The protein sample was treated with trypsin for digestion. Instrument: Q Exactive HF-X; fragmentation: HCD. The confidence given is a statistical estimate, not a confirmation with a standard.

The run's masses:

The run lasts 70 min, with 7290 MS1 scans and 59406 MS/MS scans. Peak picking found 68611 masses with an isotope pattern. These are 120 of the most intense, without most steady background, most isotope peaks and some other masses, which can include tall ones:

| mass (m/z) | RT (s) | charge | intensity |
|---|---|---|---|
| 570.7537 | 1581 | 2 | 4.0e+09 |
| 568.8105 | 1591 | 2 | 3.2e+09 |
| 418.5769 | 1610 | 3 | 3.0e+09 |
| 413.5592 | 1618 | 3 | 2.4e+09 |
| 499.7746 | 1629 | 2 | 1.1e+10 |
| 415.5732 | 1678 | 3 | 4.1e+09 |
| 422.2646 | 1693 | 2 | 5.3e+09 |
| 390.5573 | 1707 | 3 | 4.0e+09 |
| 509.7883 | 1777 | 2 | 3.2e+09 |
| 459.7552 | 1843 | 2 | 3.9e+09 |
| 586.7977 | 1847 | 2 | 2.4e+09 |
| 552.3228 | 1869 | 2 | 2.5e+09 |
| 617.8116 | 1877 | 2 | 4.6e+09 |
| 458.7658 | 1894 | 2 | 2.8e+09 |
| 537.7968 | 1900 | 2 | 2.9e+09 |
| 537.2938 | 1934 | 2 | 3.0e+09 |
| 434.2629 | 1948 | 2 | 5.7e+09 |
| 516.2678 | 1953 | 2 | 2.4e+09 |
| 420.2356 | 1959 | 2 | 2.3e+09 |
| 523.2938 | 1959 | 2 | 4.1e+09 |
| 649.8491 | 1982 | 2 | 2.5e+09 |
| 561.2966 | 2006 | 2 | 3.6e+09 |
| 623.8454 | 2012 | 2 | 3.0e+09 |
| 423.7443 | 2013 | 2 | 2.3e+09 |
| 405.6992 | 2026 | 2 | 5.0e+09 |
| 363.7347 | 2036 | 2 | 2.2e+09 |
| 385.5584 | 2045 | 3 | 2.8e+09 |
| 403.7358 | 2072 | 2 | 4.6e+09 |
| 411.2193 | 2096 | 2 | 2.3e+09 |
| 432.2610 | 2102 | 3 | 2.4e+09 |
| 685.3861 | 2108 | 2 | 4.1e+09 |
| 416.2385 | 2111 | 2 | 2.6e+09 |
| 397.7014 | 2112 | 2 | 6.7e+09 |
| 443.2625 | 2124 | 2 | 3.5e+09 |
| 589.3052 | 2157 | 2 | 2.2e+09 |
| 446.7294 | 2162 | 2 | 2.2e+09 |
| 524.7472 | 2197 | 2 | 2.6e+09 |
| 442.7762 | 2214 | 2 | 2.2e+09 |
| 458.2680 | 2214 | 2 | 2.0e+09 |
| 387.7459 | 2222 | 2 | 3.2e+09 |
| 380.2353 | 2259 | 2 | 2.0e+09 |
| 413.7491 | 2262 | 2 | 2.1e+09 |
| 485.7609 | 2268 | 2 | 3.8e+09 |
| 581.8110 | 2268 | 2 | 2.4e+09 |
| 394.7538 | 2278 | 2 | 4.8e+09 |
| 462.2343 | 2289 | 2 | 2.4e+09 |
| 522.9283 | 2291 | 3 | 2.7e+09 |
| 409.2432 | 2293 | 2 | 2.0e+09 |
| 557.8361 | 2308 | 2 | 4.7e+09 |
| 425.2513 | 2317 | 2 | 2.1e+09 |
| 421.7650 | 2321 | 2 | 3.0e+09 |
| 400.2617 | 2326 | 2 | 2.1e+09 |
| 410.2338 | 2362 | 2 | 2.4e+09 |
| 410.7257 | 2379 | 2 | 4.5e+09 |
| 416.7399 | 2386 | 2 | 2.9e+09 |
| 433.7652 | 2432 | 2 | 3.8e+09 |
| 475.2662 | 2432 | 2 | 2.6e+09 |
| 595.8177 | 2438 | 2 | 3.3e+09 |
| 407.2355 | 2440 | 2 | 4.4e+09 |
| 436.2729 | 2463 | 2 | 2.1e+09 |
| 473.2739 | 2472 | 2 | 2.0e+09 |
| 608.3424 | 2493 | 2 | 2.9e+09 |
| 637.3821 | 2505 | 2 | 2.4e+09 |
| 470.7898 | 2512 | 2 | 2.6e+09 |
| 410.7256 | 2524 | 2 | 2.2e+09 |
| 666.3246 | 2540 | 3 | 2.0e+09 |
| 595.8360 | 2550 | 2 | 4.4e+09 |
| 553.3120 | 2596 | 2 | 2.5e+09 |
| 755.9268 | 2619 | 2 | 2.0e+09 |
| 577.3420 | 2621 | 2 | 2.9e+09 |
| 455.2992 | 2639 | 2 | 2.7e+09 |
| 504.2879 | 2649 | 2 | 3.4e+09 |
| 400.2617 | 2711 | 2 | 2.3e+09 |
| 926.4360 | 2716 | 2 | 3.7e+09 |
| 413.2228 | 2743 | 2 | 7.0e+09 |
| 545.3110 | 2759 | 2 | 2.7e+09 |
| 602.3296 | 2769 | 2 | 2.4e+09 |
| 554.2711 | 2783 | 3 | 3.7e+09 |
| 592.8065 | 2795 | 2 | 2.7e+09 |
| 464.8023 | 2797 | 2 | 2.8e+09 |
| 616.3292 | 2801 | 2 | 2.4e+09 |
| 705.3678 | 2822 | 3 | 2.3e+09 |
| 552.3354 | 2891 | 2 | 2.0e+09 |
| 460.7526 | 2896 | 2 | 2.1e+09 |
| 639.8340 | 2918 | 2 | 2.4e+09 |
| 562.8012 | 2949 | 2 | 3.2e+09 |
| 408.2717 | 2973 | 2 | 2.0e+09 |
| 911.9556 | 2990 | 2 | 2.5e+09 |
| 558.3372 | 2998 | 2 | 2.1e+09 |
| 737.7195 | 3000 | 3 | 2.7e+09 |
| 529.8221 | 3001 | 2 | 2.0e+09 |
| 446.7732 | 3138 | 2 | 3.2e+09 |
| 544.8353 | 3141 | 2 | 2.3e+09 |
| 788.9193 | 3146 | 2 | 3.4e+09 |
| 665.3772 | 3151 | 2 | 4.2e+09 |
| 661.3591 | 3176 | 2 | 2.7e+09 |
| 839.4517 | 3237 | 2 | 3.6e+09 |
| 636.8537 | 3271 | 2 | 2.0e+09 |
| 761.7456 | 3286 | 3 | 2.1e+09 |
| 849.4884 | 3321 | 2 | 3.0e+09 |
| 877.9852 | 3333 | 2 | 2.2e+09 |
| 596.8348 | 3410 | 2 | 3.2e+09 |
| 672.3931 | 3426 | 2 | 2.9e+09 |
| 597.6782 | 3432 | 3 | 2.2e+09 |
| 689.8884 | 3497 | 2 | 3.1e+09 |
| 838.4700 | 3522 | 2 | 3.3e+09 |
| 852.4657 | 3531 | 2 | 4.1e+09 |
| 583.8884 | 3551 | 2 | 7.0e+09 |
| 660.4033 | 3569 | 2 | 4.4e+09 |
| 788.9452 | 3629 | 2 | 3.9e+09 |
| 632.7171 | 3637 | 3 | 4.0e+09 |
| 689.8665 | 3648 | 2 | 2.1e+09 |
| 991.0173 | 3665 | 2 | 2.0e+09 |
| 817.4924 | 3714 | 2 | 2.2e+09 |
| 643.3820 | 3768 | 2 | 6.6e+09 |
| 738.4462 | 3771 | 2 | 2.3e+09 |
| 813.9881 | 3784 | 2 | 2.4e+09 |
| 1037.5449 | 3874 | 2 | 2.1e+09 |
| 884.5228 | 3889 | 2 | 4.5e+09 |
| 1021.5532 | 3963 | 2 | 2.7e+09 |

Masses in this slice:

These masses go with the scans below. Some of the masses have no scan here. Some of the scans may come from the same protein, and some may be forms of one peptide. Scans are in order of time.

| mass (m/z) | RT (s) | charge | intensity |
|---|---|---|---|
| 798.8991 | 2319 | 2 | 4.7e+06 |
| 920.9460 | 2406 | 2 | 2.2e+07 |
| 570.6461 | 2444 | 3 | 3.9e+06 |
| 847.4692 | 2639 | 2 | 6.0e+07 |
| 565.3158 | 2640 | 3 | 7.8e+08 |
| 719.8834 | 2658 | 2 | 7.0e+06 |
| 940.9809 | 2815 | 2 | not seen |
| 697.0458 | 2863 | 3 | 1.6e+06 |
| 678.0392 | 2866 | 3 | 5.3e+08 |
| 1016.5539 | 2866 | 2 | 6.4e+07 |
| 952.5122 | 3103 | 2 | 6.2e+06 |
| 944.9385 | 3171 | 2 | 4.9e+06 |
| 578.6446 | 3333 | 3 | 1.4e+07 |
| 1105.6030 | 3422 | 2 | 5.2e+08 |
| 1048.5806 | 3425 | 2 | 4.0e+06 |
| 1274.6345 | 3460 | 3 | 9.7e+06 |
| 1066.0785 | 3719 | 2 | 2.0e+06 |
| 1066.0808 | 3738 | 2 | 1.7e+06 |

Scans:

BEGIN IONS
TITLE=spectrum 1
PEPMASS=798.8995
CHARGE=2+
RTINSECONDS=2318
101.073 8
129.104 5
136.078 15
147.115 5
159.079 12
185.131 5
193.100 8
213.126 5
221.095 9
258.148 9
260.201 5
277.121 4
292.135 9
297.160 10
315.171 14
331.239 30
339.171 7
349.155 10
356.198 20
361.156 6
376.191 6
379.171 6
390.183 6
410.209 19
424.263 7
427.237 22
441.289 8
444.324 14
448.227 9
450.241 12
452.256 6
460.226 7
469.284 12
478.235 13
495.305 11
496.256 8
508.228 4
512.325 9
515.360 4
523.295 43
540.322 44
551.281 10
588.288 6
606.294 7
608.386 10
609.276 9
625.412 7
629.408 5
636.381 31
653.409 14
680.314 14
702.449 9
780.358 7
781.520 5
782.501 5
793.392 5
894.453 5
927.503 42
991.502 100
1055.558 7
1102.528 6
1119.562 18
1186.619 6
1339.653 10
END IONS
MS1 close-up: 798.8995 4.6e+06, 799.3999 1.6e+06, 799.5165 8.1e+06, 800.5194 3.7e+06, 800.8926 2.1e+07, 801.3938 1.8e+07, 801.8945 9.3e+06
Top candidate: SAVGYQPTLATEM[Oxidation]GR
How sure: firm
Also possible: -
Source protein: ATP synthase subunit beta (atpD, A0A2X0QPK8)
Assigned peaks: y(4) at 508.228 | y(5) at 609.276 | y(6) at 680.314 | y(7) at 793.392 | y(8) at 894.453 | y(9) at 991.502 | y(9)^2+ at 496.256 | y(10) at 1119.562 | y(12) at 1339.653 | b(2) at 159.079 | b(3) at 258.148 | b(4) at 315.171 | b(5) at 478.235 | b(6) at 606.294 | y(9)-CH4SO at 927.503 | y(10)-CH4SO at 1055.558 | y(10)-NH3 at 1102.528 | y(10)-H2O^2+ at 551.281 | b(4)-H2O at 297.160 | b(5)-H2O at 460.226 | b(6)-H2O at 588.288 | a(5) at 450.241 | internal GYQ at 349.155 | internal VGYQ at 448.227 | Q immonium at 101.073 | Y immonium at 136.078

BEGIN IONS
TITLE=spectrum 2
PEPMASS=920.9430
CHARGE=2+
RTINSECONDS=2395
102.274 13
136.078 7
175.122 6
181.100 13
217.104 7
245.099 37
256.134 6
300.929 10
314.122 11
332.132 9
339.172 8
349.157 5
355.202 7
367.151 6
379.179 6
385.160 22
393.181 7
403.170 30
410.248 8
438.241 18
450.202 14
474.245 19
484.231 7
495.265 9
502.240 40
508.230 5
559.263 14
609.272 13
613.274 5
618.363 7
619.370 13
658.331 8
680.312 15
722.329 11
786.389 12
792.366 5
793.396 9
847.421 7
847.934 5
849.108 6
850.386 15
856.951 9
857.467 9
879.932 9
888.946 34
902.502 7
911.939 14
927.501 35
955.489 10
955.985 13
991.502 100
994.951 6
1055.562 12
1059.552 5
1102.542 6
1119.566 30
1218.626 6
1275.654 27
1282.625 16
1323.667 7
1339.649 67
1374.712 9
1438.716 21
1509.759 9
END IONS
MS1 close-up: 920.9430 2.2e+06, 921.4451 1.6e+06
Against scan 1, this peptide measures about 244.09 Da heavier. Shared peaks include that scan's y(4), y(5), y(6), y(7), y(9), y(10) and y(12). Shifted by that mass: that scan's b(2) to 403.170 (b(4) here), b(3) to 502.240 (b(5) here), b(4) to 559.263 (b(6) here), b(5) to 722.329 (b(7) here), b(6) to 850.386 (b(8) here).
Top candidate: M[Oxidation]PSAVGYQPTLATEM[Oxidation]GR
How sure: firm
Also possible: -
Source protein: ATP synthase subunit beta (atpD, A0A2X0QPK8)
Assigned peaks: y(1) at 175.122 | y(3) at 379.179 | y(4) at 508.230 | y(5) at 609.272 | y(6) at 680.312 | y(7) at 793.396 | y(9) at 991.502 | y(10) at 1119.566 | y(11) at 1282.625 | y(12) at 1339.649 | y(13) at 1438.716 | y(14) at 1509.759 | y(16)^2+ at 847.421 | b(2) at 245.099 | b(3) at 332.132 | b(4) at 403.170 | b(5) at 502.240 | b(6) at 559.263 | b(7) at 722.329 | b(8) at 850.386 | y(9)-CH4SO at 927.501 | y(10)-CH4SO at 1055.562 | y(10)-NH3 at 1102.542 | y(11)-CH4SO at 1218.626 | y(12)-CH4SO at 1275.654 | y(13)-CH4SO at 1374.712 | b(2)-CH4SO at 181.100 | b(3)-H2O at 314.122 | b(4)-CH4SO at 339.172 | b(4)-H2O at 385.160 | b(5)-CH4SO at 438.241 | b(5)-H2O at 484.231 | b(6)-CH4SO at 495.265 | b(7)-CH4SO at 658.331 | b(8)-CH4SO at 786.389 | a(2) at 217.104 | a(5) at 474.245 | precursor-CH4SO^2+ at 888.946 | precursor-H2O^2+ at 911.939 | internal PSA at 256.134 | internal GYQ at 349.157 | internal PSAV at 355.202 | Y immonium at 136.078

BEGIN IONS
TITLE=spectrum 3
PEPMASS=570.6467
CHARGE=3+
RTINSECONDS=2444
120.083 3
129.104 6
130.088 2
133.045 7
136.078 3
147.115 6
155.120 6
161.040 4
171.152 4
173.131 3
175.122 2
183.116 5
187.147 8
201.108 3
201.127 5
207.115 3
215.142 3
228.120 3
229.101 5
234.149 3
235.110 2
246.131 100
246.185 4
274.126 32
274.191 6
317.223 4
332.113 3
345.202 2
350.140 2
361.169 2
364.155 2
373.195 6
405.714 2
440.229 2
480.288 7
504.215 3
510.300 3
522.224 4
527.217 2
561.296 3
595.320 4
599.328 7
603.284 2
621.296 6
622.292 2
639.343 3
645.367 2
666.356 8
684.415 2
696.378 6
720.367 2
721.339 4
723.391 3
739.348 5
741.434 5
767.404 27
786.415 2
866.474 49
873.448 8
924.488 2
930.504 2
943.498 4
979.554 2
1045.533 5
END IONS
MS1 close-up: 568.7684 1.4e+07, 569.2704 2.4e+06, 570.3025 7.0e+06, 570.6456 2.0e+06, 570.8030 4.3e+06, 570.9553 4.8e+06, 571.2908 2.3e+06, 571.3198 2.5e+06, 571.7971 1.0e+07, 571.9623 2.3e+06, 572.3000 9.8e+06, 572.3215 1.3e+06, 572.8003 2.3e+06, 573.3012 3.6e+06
Top candidate: TVGHVTQVM[Oxidation]GPVVDVR
How sure: good
Also possible: -
Source protein: ATP synthase subunit beta (atpD, A0A2X0QPK8)
Assigned peaks: y(1) at 175.122 | y(2) at 274.191 | y(6) at 684.415 | y(7) at 741.434 | b(2) at 201.127 | b(6) at 595.320 | b(7) at 723.391 | b(2)-H2O at 183.116 | a(2) at 173.131
Probable second peptide in the scan: C[Carbamidomethyl]IVTADYAVK (2+, m/z 570.30): y(1) at 147.115 | y(2) at 246.185 | b(2) at 274.126 | y(3) at 317.223 | b(3) at 373.195 | y(4) at 480.288 | y(6) at 666.356 | y(7) at 767.404 | y(8) at 866.474

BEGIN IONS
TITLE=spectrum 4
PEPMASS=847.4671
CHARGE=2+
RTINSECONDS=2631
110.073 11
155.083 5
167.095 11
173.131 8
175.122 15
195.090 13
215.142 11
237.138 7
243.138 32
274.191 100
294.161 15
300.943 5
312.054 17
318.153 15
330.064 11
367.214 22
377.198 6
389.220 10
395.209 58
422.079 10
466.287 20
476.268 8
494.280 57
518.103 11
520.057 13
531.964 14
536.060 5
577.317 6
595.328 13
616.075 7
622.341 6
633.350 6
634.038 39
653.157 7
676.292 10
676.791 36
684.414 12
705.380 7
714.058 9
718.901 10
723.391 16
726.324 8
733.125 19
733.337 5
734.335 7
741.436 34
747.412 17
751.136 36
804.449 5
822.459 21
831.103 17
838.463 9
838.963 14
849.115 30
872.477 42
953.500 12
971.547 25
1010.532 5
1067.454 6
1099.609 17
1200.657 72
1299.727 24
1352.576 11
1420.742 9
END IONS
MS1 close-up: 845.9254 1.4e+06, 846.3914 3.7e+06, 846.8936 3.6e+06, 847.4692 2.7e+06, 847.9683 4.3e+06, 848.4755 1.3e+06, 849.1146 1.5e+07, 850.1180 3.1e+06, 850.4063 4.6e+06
Compared with scan 3, the neutral mass is about 16.00 Da lighter. Recurring here: scan 3's b(6), b(7), y(1), y(2), y(6) and y(7).
Top candidate: TVGHVTQVMGPVVDVR
How sure: firm
Also possible: -
Source protein: ATP synthase subunit beta (atpD, A0A2X0QPK8)
Assigned peaks: y(1) at 175.122 | y(2) at 274.191 | y(3) at 389.220 | y(6) at 684.414 | y(7) at 741.436 | y(8) at 872.477 | y(9) at 971.547 | y(10) at 1099.609 | y(11) at 1200.657 | y(12) at 1299.727 | y(13)^2+ at 718.901 | y(14)^2+ at 747.412 | b(4) at 395.209 | b(5) at 494.280 | b(6) at 595.328 | b(7) at 723.391 | b(8) at 822.459 | b(9) at 953.500 | b(10) at 1010.532 | b(14) at 1420.742 | b(4)-H2O at 377.198 | b(5)-H2O at 476.268 | b(6)-H2O at 577.317 | b(7)-H2O at 705.380 | b(8)-H2O at 804.449 | a(2) at 173.131 | a(4) at 367.214 | a(5) at 466.287 | precursor-H2O^2+ at 838.463 | internal GP at 155.083 | internal GH-CO at 167.095 | internal GH at 195.090 | internal HV at 237.138 | internal VGH at 294.161 | H immonium at 110.073 | precursor-H2O^2+ 13C at 838.963

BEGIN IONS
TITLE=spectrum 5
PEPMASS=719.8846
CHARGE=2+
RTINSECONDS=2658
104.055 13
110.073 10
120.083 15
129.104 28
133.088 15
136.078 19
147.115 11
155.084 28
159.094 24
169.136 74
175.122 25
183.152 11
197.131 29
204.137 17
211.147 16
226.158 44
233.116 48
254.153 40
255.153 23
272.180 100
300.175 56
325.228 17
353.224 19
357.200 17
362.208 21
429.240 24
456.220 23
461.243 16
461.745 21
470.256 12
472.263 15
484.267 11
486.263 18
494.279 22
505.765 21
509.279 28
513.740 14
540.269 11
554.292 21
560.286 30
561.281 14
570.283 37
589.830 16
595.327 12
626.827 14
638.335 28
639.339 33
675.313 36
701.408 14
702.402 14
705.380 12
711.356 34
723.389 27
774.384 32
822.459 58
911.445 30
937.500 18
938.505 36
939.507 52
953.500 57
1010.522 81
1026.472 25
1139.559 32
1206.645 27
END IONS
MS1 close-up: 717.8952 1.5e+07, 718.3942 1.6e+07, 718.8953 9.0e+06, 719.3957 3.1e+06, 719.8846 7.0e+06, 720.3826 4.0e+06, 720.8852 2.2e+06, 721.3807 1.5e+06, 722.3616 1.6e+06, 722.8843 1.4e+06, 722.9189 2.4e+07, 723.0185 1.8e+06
Against scan 4, the neutral mass is about 255.16 Da lighter. Recurring here: scan 4's b(5), b(6), b(7), b(8), b(9) and b(10). Moved by the same mass: scan 4's y(6) to 429.240 (y(4) here), y(7) to 486.263 (y(5) here).
Top candidate: TVGHVTQVMGPVVD
How sure: firm
Also possible: -
Source protein: ATP synthase subunit beta (atpD, A0A2X0QPK8)
Assigned peaks: y(2) at 233.116 | y(4) at 429.240 | y(5) at 486.263 | b(5) at 494.279 | b(6) at 595.327 | b(7) at 723.389 | b(8) at 822.459 | b(9) at 953.500 | b(10) at 1010.522 | b(10)^2+ at 505.765 | b(11)^2+ at 554.292 | b(12) at 1206.645 | b(7)-H2O at 705.380 | internal GPV at 254.153 | internal GPVV at 353.224 | M immonium at 104.055 | H immonium at 110.073

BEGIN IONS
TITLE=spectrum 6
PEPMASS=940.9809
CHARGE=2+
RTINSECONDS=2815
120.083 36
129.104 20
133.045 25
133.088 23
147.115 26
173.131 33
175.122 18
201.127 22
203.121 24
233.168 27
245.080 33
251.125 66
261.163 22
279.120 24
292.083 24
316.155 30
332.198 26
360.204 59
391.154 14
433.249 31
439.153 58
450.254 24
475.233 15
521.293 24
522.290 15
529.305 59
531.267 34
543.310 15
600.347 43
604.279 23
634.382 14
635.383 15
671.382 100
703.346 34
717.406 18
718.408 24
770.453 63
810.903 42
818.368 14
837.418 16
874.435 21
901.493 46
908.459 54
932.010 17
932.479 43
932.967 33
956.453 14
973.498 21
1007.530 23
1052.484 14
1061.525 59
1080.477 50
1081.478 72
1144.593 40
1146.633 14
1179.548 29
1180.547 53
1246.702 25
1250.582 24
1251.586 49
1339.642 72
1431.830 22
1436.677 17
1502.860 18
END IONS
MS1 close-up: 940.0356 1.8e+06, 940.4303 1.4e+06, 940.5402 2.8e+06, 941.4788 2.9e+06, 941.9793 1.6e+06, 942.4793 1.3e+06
Top candidate: FLSQNFHVAEQFTGQK
How sure: firm
Also possible: -
Source protein: ATP synthase subunit beta (atpD, A0A2X0QPK8)
Assigned peaks: y(1) at 147.115 | y(3) at 332.198 | y(4) at 433.249 | y(7) at 837.418 | y(8) at 908.459 | y(9) at 1007.530 | y(10) at 1144.593 | y(14)^2+ at 810.903 | b(2) at 261.163 | b(7) at 874.435 | b(8) at 973.498 | y(1)-H2O at 129.104 | a(2) at 233.168 | precursor-NH3^2+ at 932.479 | F immonium at 120.083

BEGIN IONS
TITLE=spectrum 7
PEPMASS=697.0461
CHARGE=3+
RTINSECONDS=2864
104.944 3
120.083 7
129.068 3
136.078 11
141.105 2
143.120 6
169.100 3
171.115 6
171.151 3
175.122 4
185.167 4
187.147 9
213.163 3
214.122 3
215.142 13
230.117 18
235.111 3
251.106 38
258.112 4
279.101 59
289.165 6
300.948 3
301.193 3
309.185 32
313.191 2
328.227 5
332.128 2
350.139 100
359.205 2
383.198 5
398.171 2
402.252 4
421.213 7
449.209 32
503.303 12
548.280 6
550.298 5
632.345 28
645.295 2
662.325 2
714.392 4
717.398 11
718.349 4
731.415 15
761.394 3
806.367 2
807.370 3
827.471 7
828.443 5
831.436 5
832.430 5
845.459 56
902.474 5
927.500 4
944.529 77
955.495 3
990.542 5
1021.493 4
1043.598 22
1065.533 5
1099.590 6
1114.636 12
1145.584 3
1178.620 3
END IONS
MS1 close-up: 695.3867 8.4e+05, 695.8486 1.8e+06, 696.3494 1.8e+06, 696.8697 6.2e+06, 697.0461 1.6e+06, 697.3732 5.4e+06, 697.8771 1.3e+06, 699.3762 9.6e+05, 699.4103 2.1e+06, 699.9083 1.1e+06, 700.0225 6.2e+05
Top candidate: [Carbamidomethyl]-KLTEQGIYPAVDPLASSSR
How sure: speculative
Also possible: K[Carbamidomethyl]LTEQGIYPAVDPLASSSR [speculative]
Positional isomers that this scan does not fully resolve.
Source protein: ATP synthase subunit beta (atpD, A0A2X0QPK8), if the peptide is right
Assigned peaks, taking the likeliest candidate: y(1) at 175.122 | y(7) at 717.398 | y(7)^2+ at 359.205 | y(8) at 832.430 | y(11) at 1099.590 | y(11)^2+ at 550.298 | b(6) at 714.392 | b(7) at 827.471 | b(8) at 990.542 | b(2)-H2O^2+ at 141.105 | Y immonium at 136.078

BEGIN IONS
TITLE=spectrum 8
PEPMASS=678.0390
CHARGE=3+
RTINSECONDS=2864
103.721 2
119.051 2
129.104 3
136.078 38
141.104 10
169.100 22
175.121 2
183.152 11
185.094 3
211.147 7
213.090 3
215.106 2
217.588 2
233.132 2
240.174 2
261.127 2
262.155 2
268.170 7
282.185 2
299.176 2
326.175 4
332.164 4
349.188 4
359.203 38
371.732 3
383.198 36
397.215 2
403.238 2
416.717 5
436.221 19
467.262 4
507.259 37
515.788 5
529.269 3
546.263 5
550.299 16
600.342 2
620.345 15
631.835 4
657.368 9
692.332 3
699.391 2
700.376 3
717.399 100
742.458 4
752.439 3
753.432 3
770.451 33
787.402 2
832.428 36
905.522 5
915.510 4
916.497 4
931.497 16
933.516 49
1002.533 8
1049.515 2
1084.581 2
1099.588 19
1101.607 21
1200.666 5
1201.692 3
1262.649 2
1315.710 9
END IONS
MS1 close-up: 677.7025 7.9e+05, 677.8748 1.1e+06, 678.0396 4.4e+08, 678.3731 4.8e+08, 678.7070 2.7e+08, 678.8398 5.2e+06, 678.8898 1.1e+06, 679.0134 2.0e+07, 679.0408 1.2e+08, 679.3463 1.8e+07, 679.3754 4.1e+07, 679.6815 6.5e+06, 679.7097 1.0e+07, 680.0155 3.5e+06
Top candidate: KLTEQGIYPAVDPLASSSR
How sure: firm
Also possible: -
Source protein: ATP synthase subunit beta (atpD, A0A2X0QPK8)
Assigned peaks: y(1) at 175.121 | y(2) at 262.155 | y(3) at 349.188 | y(4) at 436.221 | y(5) at 507.259 | y(6) at 620.345 | y(7) at 717.399 | y(7)^2+ at 359.203 | y(8) at 832.428 | y(8)^2+ at 416.717 | y(9) at 931.497 | y(10) at 1002.533 | y(11) at 1099.588 | y(11)^2+ at 550.299 | y(12) at 1262.649 | y(12)^2+ at 631.835 | b(5) at 600.342 | b(6) at 657.368 | b(7) at 770.451 | b(8) at 933.516 | b(8)^2+ at 467.262 | b(9)^2+ at 515.788 | b(10) at 1101.607 | b(12) at 1315.710 | y(3)-NH3 at 332.164 | y(7)-H2O at 699.391 | y(7)-NH3 at 700.376 | b(7)-H2O at 752.439 | b(8)-H2O at 915.510 | b(8)-NH3 at 916.497 | b(10)-NH3 at 1084.581 | a(7) at 742.458 | a(8) at 905.522 | internal PA-CO at 141.104 | internal PA at 169.100 | internal PL-CO at 183.152 | internal DP-CO at 185.094 | internal PL at 211.147 | internal DP at 213.090 | internal VD at 215.106 | internal YP-CO at 233.132 | internal YP at 261.127 | internal PAV at 268.170 | internal PLA at 282.185 | internal QGI at 299.176 | internal DPL at 326.175 | internal PAVD at 383.198 | internal DPLA at 397.215 | Y immonium at 136.078

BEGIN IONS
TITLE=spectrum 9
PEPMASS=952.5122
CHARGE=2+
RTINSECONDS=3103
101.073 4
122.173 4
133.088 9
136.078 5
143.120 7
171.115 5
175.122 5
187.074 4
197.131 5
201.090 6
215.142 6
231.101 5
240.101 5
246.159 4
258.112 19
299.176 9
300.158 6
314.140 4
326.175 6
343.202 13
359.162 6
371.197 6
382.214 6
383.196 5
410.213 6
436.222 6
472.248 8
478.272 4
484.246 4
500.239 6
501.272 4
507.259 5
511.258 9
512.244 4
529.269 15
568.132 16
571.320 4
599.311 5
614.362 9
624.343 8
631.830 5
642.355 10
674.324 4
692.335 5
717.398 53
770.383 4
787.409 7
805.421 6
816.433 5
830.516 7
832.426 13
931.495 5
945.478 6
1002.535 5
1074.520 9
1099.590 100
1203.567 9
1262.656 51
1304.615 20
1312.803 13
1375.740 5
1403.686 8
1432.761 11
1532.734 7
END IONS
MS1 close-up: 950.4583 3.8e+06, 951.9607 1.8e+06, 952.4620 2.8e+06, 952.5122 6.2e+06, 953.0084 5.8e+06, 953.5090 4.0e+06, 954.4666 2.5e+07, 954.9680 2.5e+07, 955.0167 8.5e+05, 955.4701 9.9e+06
Relative to scan 8, the neutral mass is about 128.09 Da lighter. Recurring here: scan 8's y(5), y(7), y(8), y(9), y(10), y(11), y(12) and y(12)^2+. Shifted by that mass: scan 8's b(5) to 472.248 (b(4) here), b(7) to 642.355 (b(6) here), b(8) to 805.421 (b(7) here).
Top candidate: LTEQGIYPAVDPLASSSR
How sure: good
Also possible: -
Source protein: ATP synthase subunit beta (atpD, A0A2X0QPK8)
Assigned peaks: y(1) at 175.122 | y(4) at 436.222 | y(5) at 507.259 | y(7) at 717.398 | y(8) at 832.426 | y(9) at 931.495 | y(10) at 1002.535 | y(11) at 1099.590 | y(12) at 1262.656 | y(12)^2+ at 631.830 | y(13) at 1375.740 | y(14) at 1432.761 | b(2) at 215.142 | b(4) at 472.248 | b(5) at 529.269 | b(6) at 642.355 | b(7) at 805.421 | b(2)-H2O at 197.131 | b(3)-H2O at 326.175 | b(5)-H2O at 511.258 | b(5)-NH3 at 512.244 | b(6)-H2O at 624.343 | b(7)-H2O at 787.409 | a(5) at 501.272 | a(6) at 614.362 | internal GI-CO at 143.120 | internal GI at 171.115 | internal TE at 231.101 | internal QGI at 299.176 | internal TEQ at 359.162 | internal PAVD at 383.196 | Q immonium at 101.073 | Y immonium at 136.078
Probable second peptide in the scan: AEGIEVTEEEVNEEVAR (2+, m/z 951.96): b(2) at 201.090 | y(2) at 246.159 | b(3) at 258.112 | b(4) at 371.197 | b(5) at 500.239 | b(6) at 599.311 | y(7) at 816.433 | y(8) at 945.478 | y(9) at 1074.520 | y(10) at 1203.567 | y(11) at 1304.615 | y(12) at 1403.686 | y(13) at 1532.734

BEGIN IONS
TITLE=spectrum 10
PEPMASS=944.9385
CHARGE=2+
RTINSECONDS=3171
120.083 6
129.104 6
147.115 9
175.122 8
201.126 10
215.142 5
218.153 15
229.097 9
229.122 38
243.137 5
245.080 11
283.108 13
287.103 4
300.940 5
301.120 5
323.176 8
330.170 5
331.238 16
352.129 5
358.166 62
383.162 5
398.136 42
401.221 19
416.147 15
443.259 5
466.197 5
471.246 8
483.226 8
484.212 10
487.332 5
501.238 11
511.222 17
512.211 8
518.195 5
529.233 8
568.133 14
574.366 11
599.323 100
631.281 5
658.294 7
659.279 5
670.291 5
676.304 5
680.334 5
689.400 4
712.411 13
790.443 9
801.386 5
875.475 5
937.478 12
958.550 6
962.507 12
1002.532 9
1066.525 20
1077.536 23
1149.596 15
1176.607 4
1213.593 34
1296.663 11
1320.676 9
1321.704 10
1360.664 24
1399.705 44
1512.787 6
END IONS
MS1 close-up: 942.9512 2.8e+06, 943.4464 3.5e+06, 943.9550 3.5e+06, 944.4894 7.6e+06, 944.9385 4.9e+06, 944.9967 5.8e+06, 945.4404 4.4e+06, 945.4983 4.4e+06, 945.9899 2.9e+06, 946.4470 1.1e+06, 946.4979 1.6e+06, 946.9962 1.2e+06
Top candidate: EGNDLFFEM[Oxidation]TDSGVIAK
How sure: good
Also possible: -
Source protein: ATP synthase subunit beta (atpD, A0A2X0QPK8)
Assigned peaks: y(1) at 147.115 | y(2) at 218.153 | y(3) at 331.238 | y(5) at 487.332 | y(6) at 574.366 | y(8) at 790.443 | y(9) at 937.478 | y(10) at 1066.525 | y(11) at 1213.593 | y(12) at 1360.664 | b(3) at 301.120 | b(4) at 416.147 | b(5) at 529.233 | b(6) at 676.304 | y(1)-H2O at 129.104 | y(2)-NH3 at 201.126 | y(11)-CH4SO at 1149.596 | y(12)-CH4SO at 1296.663 | b(3)-H2O at 283.108 | b(4)-H2O at 398.136 | b(5)-H2O at 511.222 | b(5)-NH3 at 512.211 | b(6)-H2O at 658.294 | b(6)-NH3 at 659.279 | a(5) at 501.238 | internal GND at 287.103 | F immonium at 120.083

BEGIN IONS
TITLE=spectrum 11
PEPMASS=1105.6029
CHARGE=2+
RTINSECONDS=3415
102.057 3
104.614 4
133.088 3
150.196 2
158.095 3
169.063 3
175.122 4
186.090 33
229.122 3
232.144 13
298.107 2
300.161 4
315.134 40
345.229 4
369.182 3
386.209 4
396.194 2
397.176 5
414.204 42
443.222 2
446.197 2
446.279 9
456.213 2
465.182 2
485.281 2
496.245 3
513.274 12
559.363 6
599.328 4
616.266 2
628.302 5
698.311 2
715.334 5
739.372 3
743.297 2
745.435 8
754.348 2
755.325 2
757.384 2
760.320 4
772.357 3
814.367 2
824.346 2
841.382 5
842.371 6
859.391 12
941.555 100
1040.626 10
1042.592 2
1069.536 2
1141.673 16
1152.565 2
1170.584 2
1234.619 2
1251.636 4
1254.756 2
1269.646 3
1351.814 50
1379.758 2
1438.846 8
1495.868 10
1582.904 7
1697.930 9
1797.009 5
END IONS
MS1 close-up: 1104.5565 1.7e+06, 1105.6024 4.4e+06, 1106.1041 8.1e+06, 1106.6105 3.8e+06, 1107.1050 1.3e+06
Top candidate: NAEVVDSGSPITVPVGEITLGR
How sure: firm
Also possible: -
Source protein: ATP synthase subunit beta (atpD, A0A2X0QPK8)
Assigned peaks: y(1) at 175.122 | y(2) at 232.144 | y(3) at 345.229 | y(4) at 446.279 | y(5) at 559.363 | y(7) at 745.435 | y(9) at 941.555 | y(10) at 1040.626 | y(11) at 1141.673 | y(12) at 1254.756 | y(13) at 1351.814 | y(14) at 1438.846 | y(15) at 1495.868 | y(16) at 1582.904 | y(17) at 1697.930 | y(18) at 1797.009 | b(2) at 186.090 | b(3) at 315.134 | b(4) at 414.204 | b(5) at 513.274 | b(6) at 628.302 | b(7) at 715.334 | b(8) at 772.357 | b(9) at 859.391 | b(11) at 1069.536 | b(12) at 1170.584 | b(13) at 1269.646 | b(2)-NH3 at 169.063 | b(3)-NH3 at 298.107 | b(4)-H2O at 396.194 | b(4)-NH3 at 397.176 | b(5)-NH3 at 496.245 | b(7)-NH3 at 698.311 | b(8)-H2O at 754.348 | b(8)-NH3 at 755.325 | b(9)-H2O at 841.382 | b(9)-NH3 at 842.371 | b(12)-H2O at 1152.565 | b(13)-H2O at 1251.636 | a(2) at 158.095 | a(4) at 386.209 | a(5) at 485.281 | internal EV at 229.122 | internal AEV at 300.161 | internal EVVD at 443.222 | E immonium at 102.057

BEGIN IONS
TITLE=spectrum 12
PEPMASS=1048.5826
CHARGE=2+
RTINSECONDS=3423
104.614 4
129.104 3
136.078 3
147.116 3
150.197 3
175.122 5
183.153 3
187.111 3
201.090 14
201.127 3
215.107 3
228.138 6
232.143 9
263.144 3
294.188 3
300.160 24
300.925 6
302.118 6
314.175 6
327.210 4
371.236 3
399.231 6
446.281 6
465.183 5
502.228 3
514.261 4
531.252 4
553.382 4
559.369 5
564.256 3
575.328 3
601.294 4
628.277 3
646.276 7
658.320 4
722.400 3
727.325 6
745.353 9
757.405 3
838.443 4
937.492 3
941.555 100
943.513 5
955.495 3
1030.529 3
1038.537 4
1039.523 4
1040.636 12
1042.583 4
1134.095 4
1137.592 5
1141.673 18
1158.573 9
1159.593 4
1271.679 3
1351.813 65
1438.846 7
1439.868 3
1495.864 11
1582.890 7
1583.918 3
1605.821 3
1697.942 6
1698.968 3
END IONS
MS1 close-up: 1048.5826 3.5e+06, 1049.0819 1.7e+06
Against scan 11, the neutral mass is about 114.04 Da lighter. Recurring here: that scan's y(9), y(10), y(11), y(13), y(14), y(15), y(16) and y(17). Shifted by that mass: that scan's b(3) to 201.090 (b(2) here), b(4) to 300.160 (b(3) here), b(5) to 399.231 (b(4) here), b(6) to 514.261 (b(5) here), b(7) to 601.294 (b(6) here).
Top candidate: AEVVDSGSPITVPVGEITLGR
How sure: firm
Also possible: -
Source protein: ATP synthase subunit beta (atpD, A0A2X0QPK8)
Assigned peaks: y(1) at 175.122 | y(2) at 232.143 | y(4) at 446.281 | y(5) at 559.369 | y(9) at 941.555 | y(10) at 1040.636 | y(11) at 1141.673 | y(13) at 1351.813 | y(14) at 1438.846 | y(15) at 1495.864 | y(16) at 1582.890 | y(17) at 1697.942 | b(2) at 201.090 | b(3) at 300.160 | b(4) at 399.231 | b(5) at 514.261 | b(6) at 601.294 | b(7) at 658.320 | b(8) at 745.353 | b(10) at 955.495 | b(12)-H2O at 1137.592 | a(4) at 371.236 | internal VD-CO at 187.111 | internal TV at 201.127 | internal VD at 215.107 | internal VVD at 314.175

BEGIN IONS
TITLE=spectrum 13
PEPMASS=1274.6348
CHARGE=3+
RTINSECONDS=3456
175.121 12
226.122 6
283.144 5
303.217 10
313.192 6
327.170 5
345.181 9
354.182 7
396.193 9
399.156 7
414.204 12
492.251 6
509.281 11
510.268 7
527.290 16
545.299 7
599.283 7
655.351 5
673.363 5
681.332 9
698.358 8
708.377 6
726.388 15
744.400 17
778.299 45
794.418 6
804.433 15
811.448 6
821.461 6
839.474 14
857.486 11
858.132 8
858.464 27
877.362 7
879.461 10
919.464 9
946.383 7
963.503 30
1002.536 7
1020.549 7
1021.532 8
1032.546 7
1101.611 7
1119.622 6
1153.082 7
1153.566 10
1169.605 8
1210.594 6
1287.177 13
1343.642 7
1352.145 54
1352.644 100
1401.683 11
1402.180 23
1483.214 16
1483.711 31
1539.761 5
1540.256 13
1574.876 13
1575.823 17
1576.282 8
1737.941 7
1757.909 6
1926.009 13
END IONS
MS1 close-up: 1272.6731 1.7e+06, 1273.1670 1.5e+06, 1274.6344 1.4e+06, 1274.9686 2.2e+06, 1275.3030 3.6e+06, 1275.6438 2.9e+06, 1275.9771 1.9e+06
Top candidate: GSVTSIQAIYVPADDYTDPAPATTFAHLDATTNLER
How sure: good
Also possible: -
Source protein: ATP synthase subunit beta (atpD, A0A2X0QPK8)
Assigned peaks: y(1) at 175.121 | y(7) at 804.433 | y(8) at 919.464 | y(9) at 1032.546 | y(10) at 1169.605 | y(16) at 1757.909 | y(16)^2+ at 879.461 | y(18) at 1926.009 | y(18)^2+ at 963.503 | y(21)^2+ at 1153.082 | y(22)^2+ at 1210.594 | y(25)^2+ at 1352.145 | y(26)^2+ at 1401.683 | y(27)^2+ at 1483.214 | y(28)^2+ at 1539.761 | b(4) at 345.181 | b(6) at 545.299 | b(7) at 673.363 | b(8) at 744.400 | b(9) at 857.486 | b(10) at 1020.549 | b(11) at 1119.622 | y(25)-NH3^2+ at 1343.642 | b(3)-H2O at 226.122 | b(4)-H2O at 327.170 | b(5)-H2O at 414.204 | b(6)-H2O at 527.290 | b(7)-H2O at 655.351 | b(8)-H2O at 726.388 | b(9)-H2O at 839.474 | b(10)-H2O at 1002.536 | b(11)-H2O at 1101.611 | internal IQA at 313.192 | internal PADD at 399.156 | y(25)^2+ 13C at 1352.644 | y(26)^2+ 13C at 1402.180 | y(27)^2+ 13C at 1483.711 | y(28)^2+ 13C at 1540.256

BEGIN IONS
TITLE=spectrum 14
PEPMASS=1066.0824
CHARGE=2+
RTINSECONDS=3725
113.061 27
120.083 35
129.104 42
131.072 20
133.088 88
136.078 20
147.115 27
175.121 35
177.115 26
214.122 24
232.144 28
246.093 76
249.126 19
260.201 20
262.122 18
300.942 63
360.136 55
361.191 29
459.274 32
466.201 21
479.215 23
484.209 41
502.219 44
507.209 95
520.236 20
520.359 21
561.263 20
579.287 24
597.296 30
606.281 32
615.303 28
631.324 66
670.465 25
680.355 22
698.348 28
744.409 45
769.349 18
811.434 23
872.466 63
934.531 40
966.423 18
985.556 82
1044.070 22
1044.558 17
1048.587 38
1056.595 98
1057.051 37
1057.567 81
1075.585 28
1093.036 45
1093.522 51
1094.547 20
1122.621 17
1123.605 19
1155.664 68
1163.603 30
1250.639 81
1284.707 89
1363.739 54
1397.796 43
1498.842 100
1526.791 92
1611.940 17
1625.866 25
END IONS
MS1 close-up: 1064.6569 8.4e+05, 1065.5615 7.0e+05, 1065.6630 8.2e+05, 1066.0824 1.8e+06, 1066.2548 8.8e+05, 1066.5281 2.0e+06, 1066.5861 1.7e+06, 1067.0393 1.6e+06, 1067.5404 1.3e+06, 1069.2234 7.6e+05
Top candidate: SETTTITLEVAIQLGDNAVR
How sure: firm
Also possible: -
Source protein: ATP synthase subunit beta (atpD, A0A2X0QPK8)
Assigned peaks: y(1) at 175.121 | y(4) at 459.274 | y(6) at 631.324 | y(7) at 744.409 | y(8) at 872.466 | y(9) at 985.556 | y(10) at 1056.595 | y(11) at 1155.664 | y(12) at 1284.707 | y(13) at 1397.796 | y(14) at 1498.842 | y(15) at 1611.940 | b(5) at 520.236 | b(5)-H2O at 502.219 | b(6)-H2O at 615.303 | precursor-NH3^2+ at 1057.567
Probable second peptide in the scan: NMNFVYLSDNPTTDFILK (2+, m/z 1066.53): y(1) at 147.115 | b(2) at 246.093 | y(2) at 260.201 | b(3) at 360.136 | b(4) at 507.209 | y(4) at 520.359 | b(5) at 606.281 | b(6) at 769.349 | y(8) at 934.531 | y(9) at 1048.587 | y(10) at 1163.603 | y(11) at 1250.639 | y(13) at 1526.791 | y(14) at 1625.866

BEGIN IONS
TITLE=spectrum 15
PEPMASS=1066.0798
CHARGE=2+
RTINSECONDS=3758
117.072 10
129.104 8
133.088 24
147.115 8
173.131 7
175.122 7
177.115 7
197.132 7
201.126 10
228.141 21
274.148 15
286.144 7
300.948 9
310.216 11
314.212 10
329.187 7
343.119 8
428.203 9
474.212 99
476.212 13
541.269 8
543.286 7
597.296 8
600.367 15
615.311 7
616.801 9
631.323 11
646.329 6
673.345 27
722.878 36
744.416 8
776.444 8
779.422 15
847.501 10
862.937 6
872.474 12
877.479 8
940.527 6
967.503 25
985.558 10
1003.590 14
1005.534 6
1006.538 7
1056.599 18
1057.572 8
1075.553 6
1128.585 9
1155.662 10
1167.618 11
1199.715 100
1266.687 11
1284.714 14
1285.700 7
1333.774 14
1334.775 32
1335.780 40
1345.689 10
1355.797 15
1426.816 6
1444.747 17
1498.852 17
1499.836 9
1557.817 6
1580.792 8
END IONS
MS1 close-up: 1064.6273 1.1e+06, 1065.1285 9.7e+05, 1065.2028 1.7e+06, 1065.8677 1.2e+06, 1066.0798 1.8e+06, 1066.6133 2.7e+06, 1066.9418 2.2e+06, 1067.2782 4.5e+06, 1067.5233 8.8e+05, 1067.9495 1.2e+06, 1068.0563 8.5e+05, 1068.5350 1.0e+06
Same precursor as scan 14. Shared peaks include that scan's y(6), y(7), y(8), y(9), y(10), y(11), y(12) and y(14).
Top candidate: SETTTITLEVAIQLGDNAVR
How sure: good
Also possible: -
Source protein: ATP synthase subunit beta (atpD, A0A2X0QPK8)
Assigned peaks: y(1) at 175.122 | y(6) at 631.323 | y(7) at 744.416 | y(8) at 872.474 | y(9) at 985.558 | y(10) at 1056.599 | y(11) at 1155.662 | y(12) at 1284.714 | y(14) at 1498.852 | b(10) at 1075.553 | y(12)-H2O at 1266.687 | b(6)-H2O at 615.311 | b(11)-H2O at 1128.585 | precursor-NH3^2+ at 1057.572

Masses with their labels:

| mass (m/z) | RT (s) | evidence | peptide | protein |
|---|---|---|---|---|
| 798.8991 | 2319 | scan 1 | SAVGYQPTLATEM[Oxidation]GR | atpD |
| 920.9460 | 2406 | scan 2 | M[Oxidation]PSAVGYQPTLATEM[Oxidation]GR | atpD |
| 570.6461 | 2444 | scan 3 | TVGHVTQVM[Oxidation]GPVVDVR | atpD |
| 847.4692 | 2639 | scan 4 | TVGHVTQVMGPVVDVR | atpD |
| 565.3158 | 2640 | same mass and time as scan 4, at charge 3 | TVGHVTQVMGPVVDVR | atpD |
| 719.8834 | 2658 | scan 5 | TVGHVTQVMGPVVD | atpD |
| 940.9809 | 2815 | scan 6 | FLSQNFHVAEQFTGQK | atpD |
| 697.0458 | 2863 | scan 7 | [Carbamidomethyl]-KLTEQGIYPAVDPLASSSR (only a guess) | atpD, if the peptide is right |
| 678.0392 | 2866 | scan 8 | KLTEQGIYPAVDPLASSSR | atpD |
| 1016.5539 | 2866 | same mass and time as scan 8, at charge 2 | KLTEQGIYPAVDPLASSSR | atpD |
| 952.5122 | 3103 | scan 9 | LTEQGIYPAVDPLASSSR | atpD |
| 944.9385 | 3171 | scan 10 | EGNDLFFEM[Oxidation]TDSGVIAK | atpD |
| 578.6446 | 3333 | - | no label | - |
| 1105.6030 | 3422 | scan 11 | NAEVVDSGSPITVPVGEITLGR | atpD |
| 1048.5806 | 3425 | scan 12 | AEVVDSGSPITVPVGEITLGR | atpD |
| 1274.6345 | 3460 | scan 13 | GSVTSIQAIYVPADDYTDPAPATTFAHLDATTNLER | atpD |
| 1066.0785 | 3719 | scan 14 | SETTTITLEVAIQLGDNAVR | atpD |
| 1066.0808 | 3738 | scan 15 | SETTTITLEVAIQLGDNAVR | atpD |

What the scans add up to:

- Scans 1, 2, 3, 4, 5, 6, 8, 9, 10, 11, 12, 13, 14 and 15: 12 peptides of ATP synthase subunit beta (atpD, A0A2X0QPK8). These scans cover residues 12-27, 44-63, 76-97, 197-213, 274-290, 301-355 and 412-427 of its 476 residues. Scan 7 may belong here too.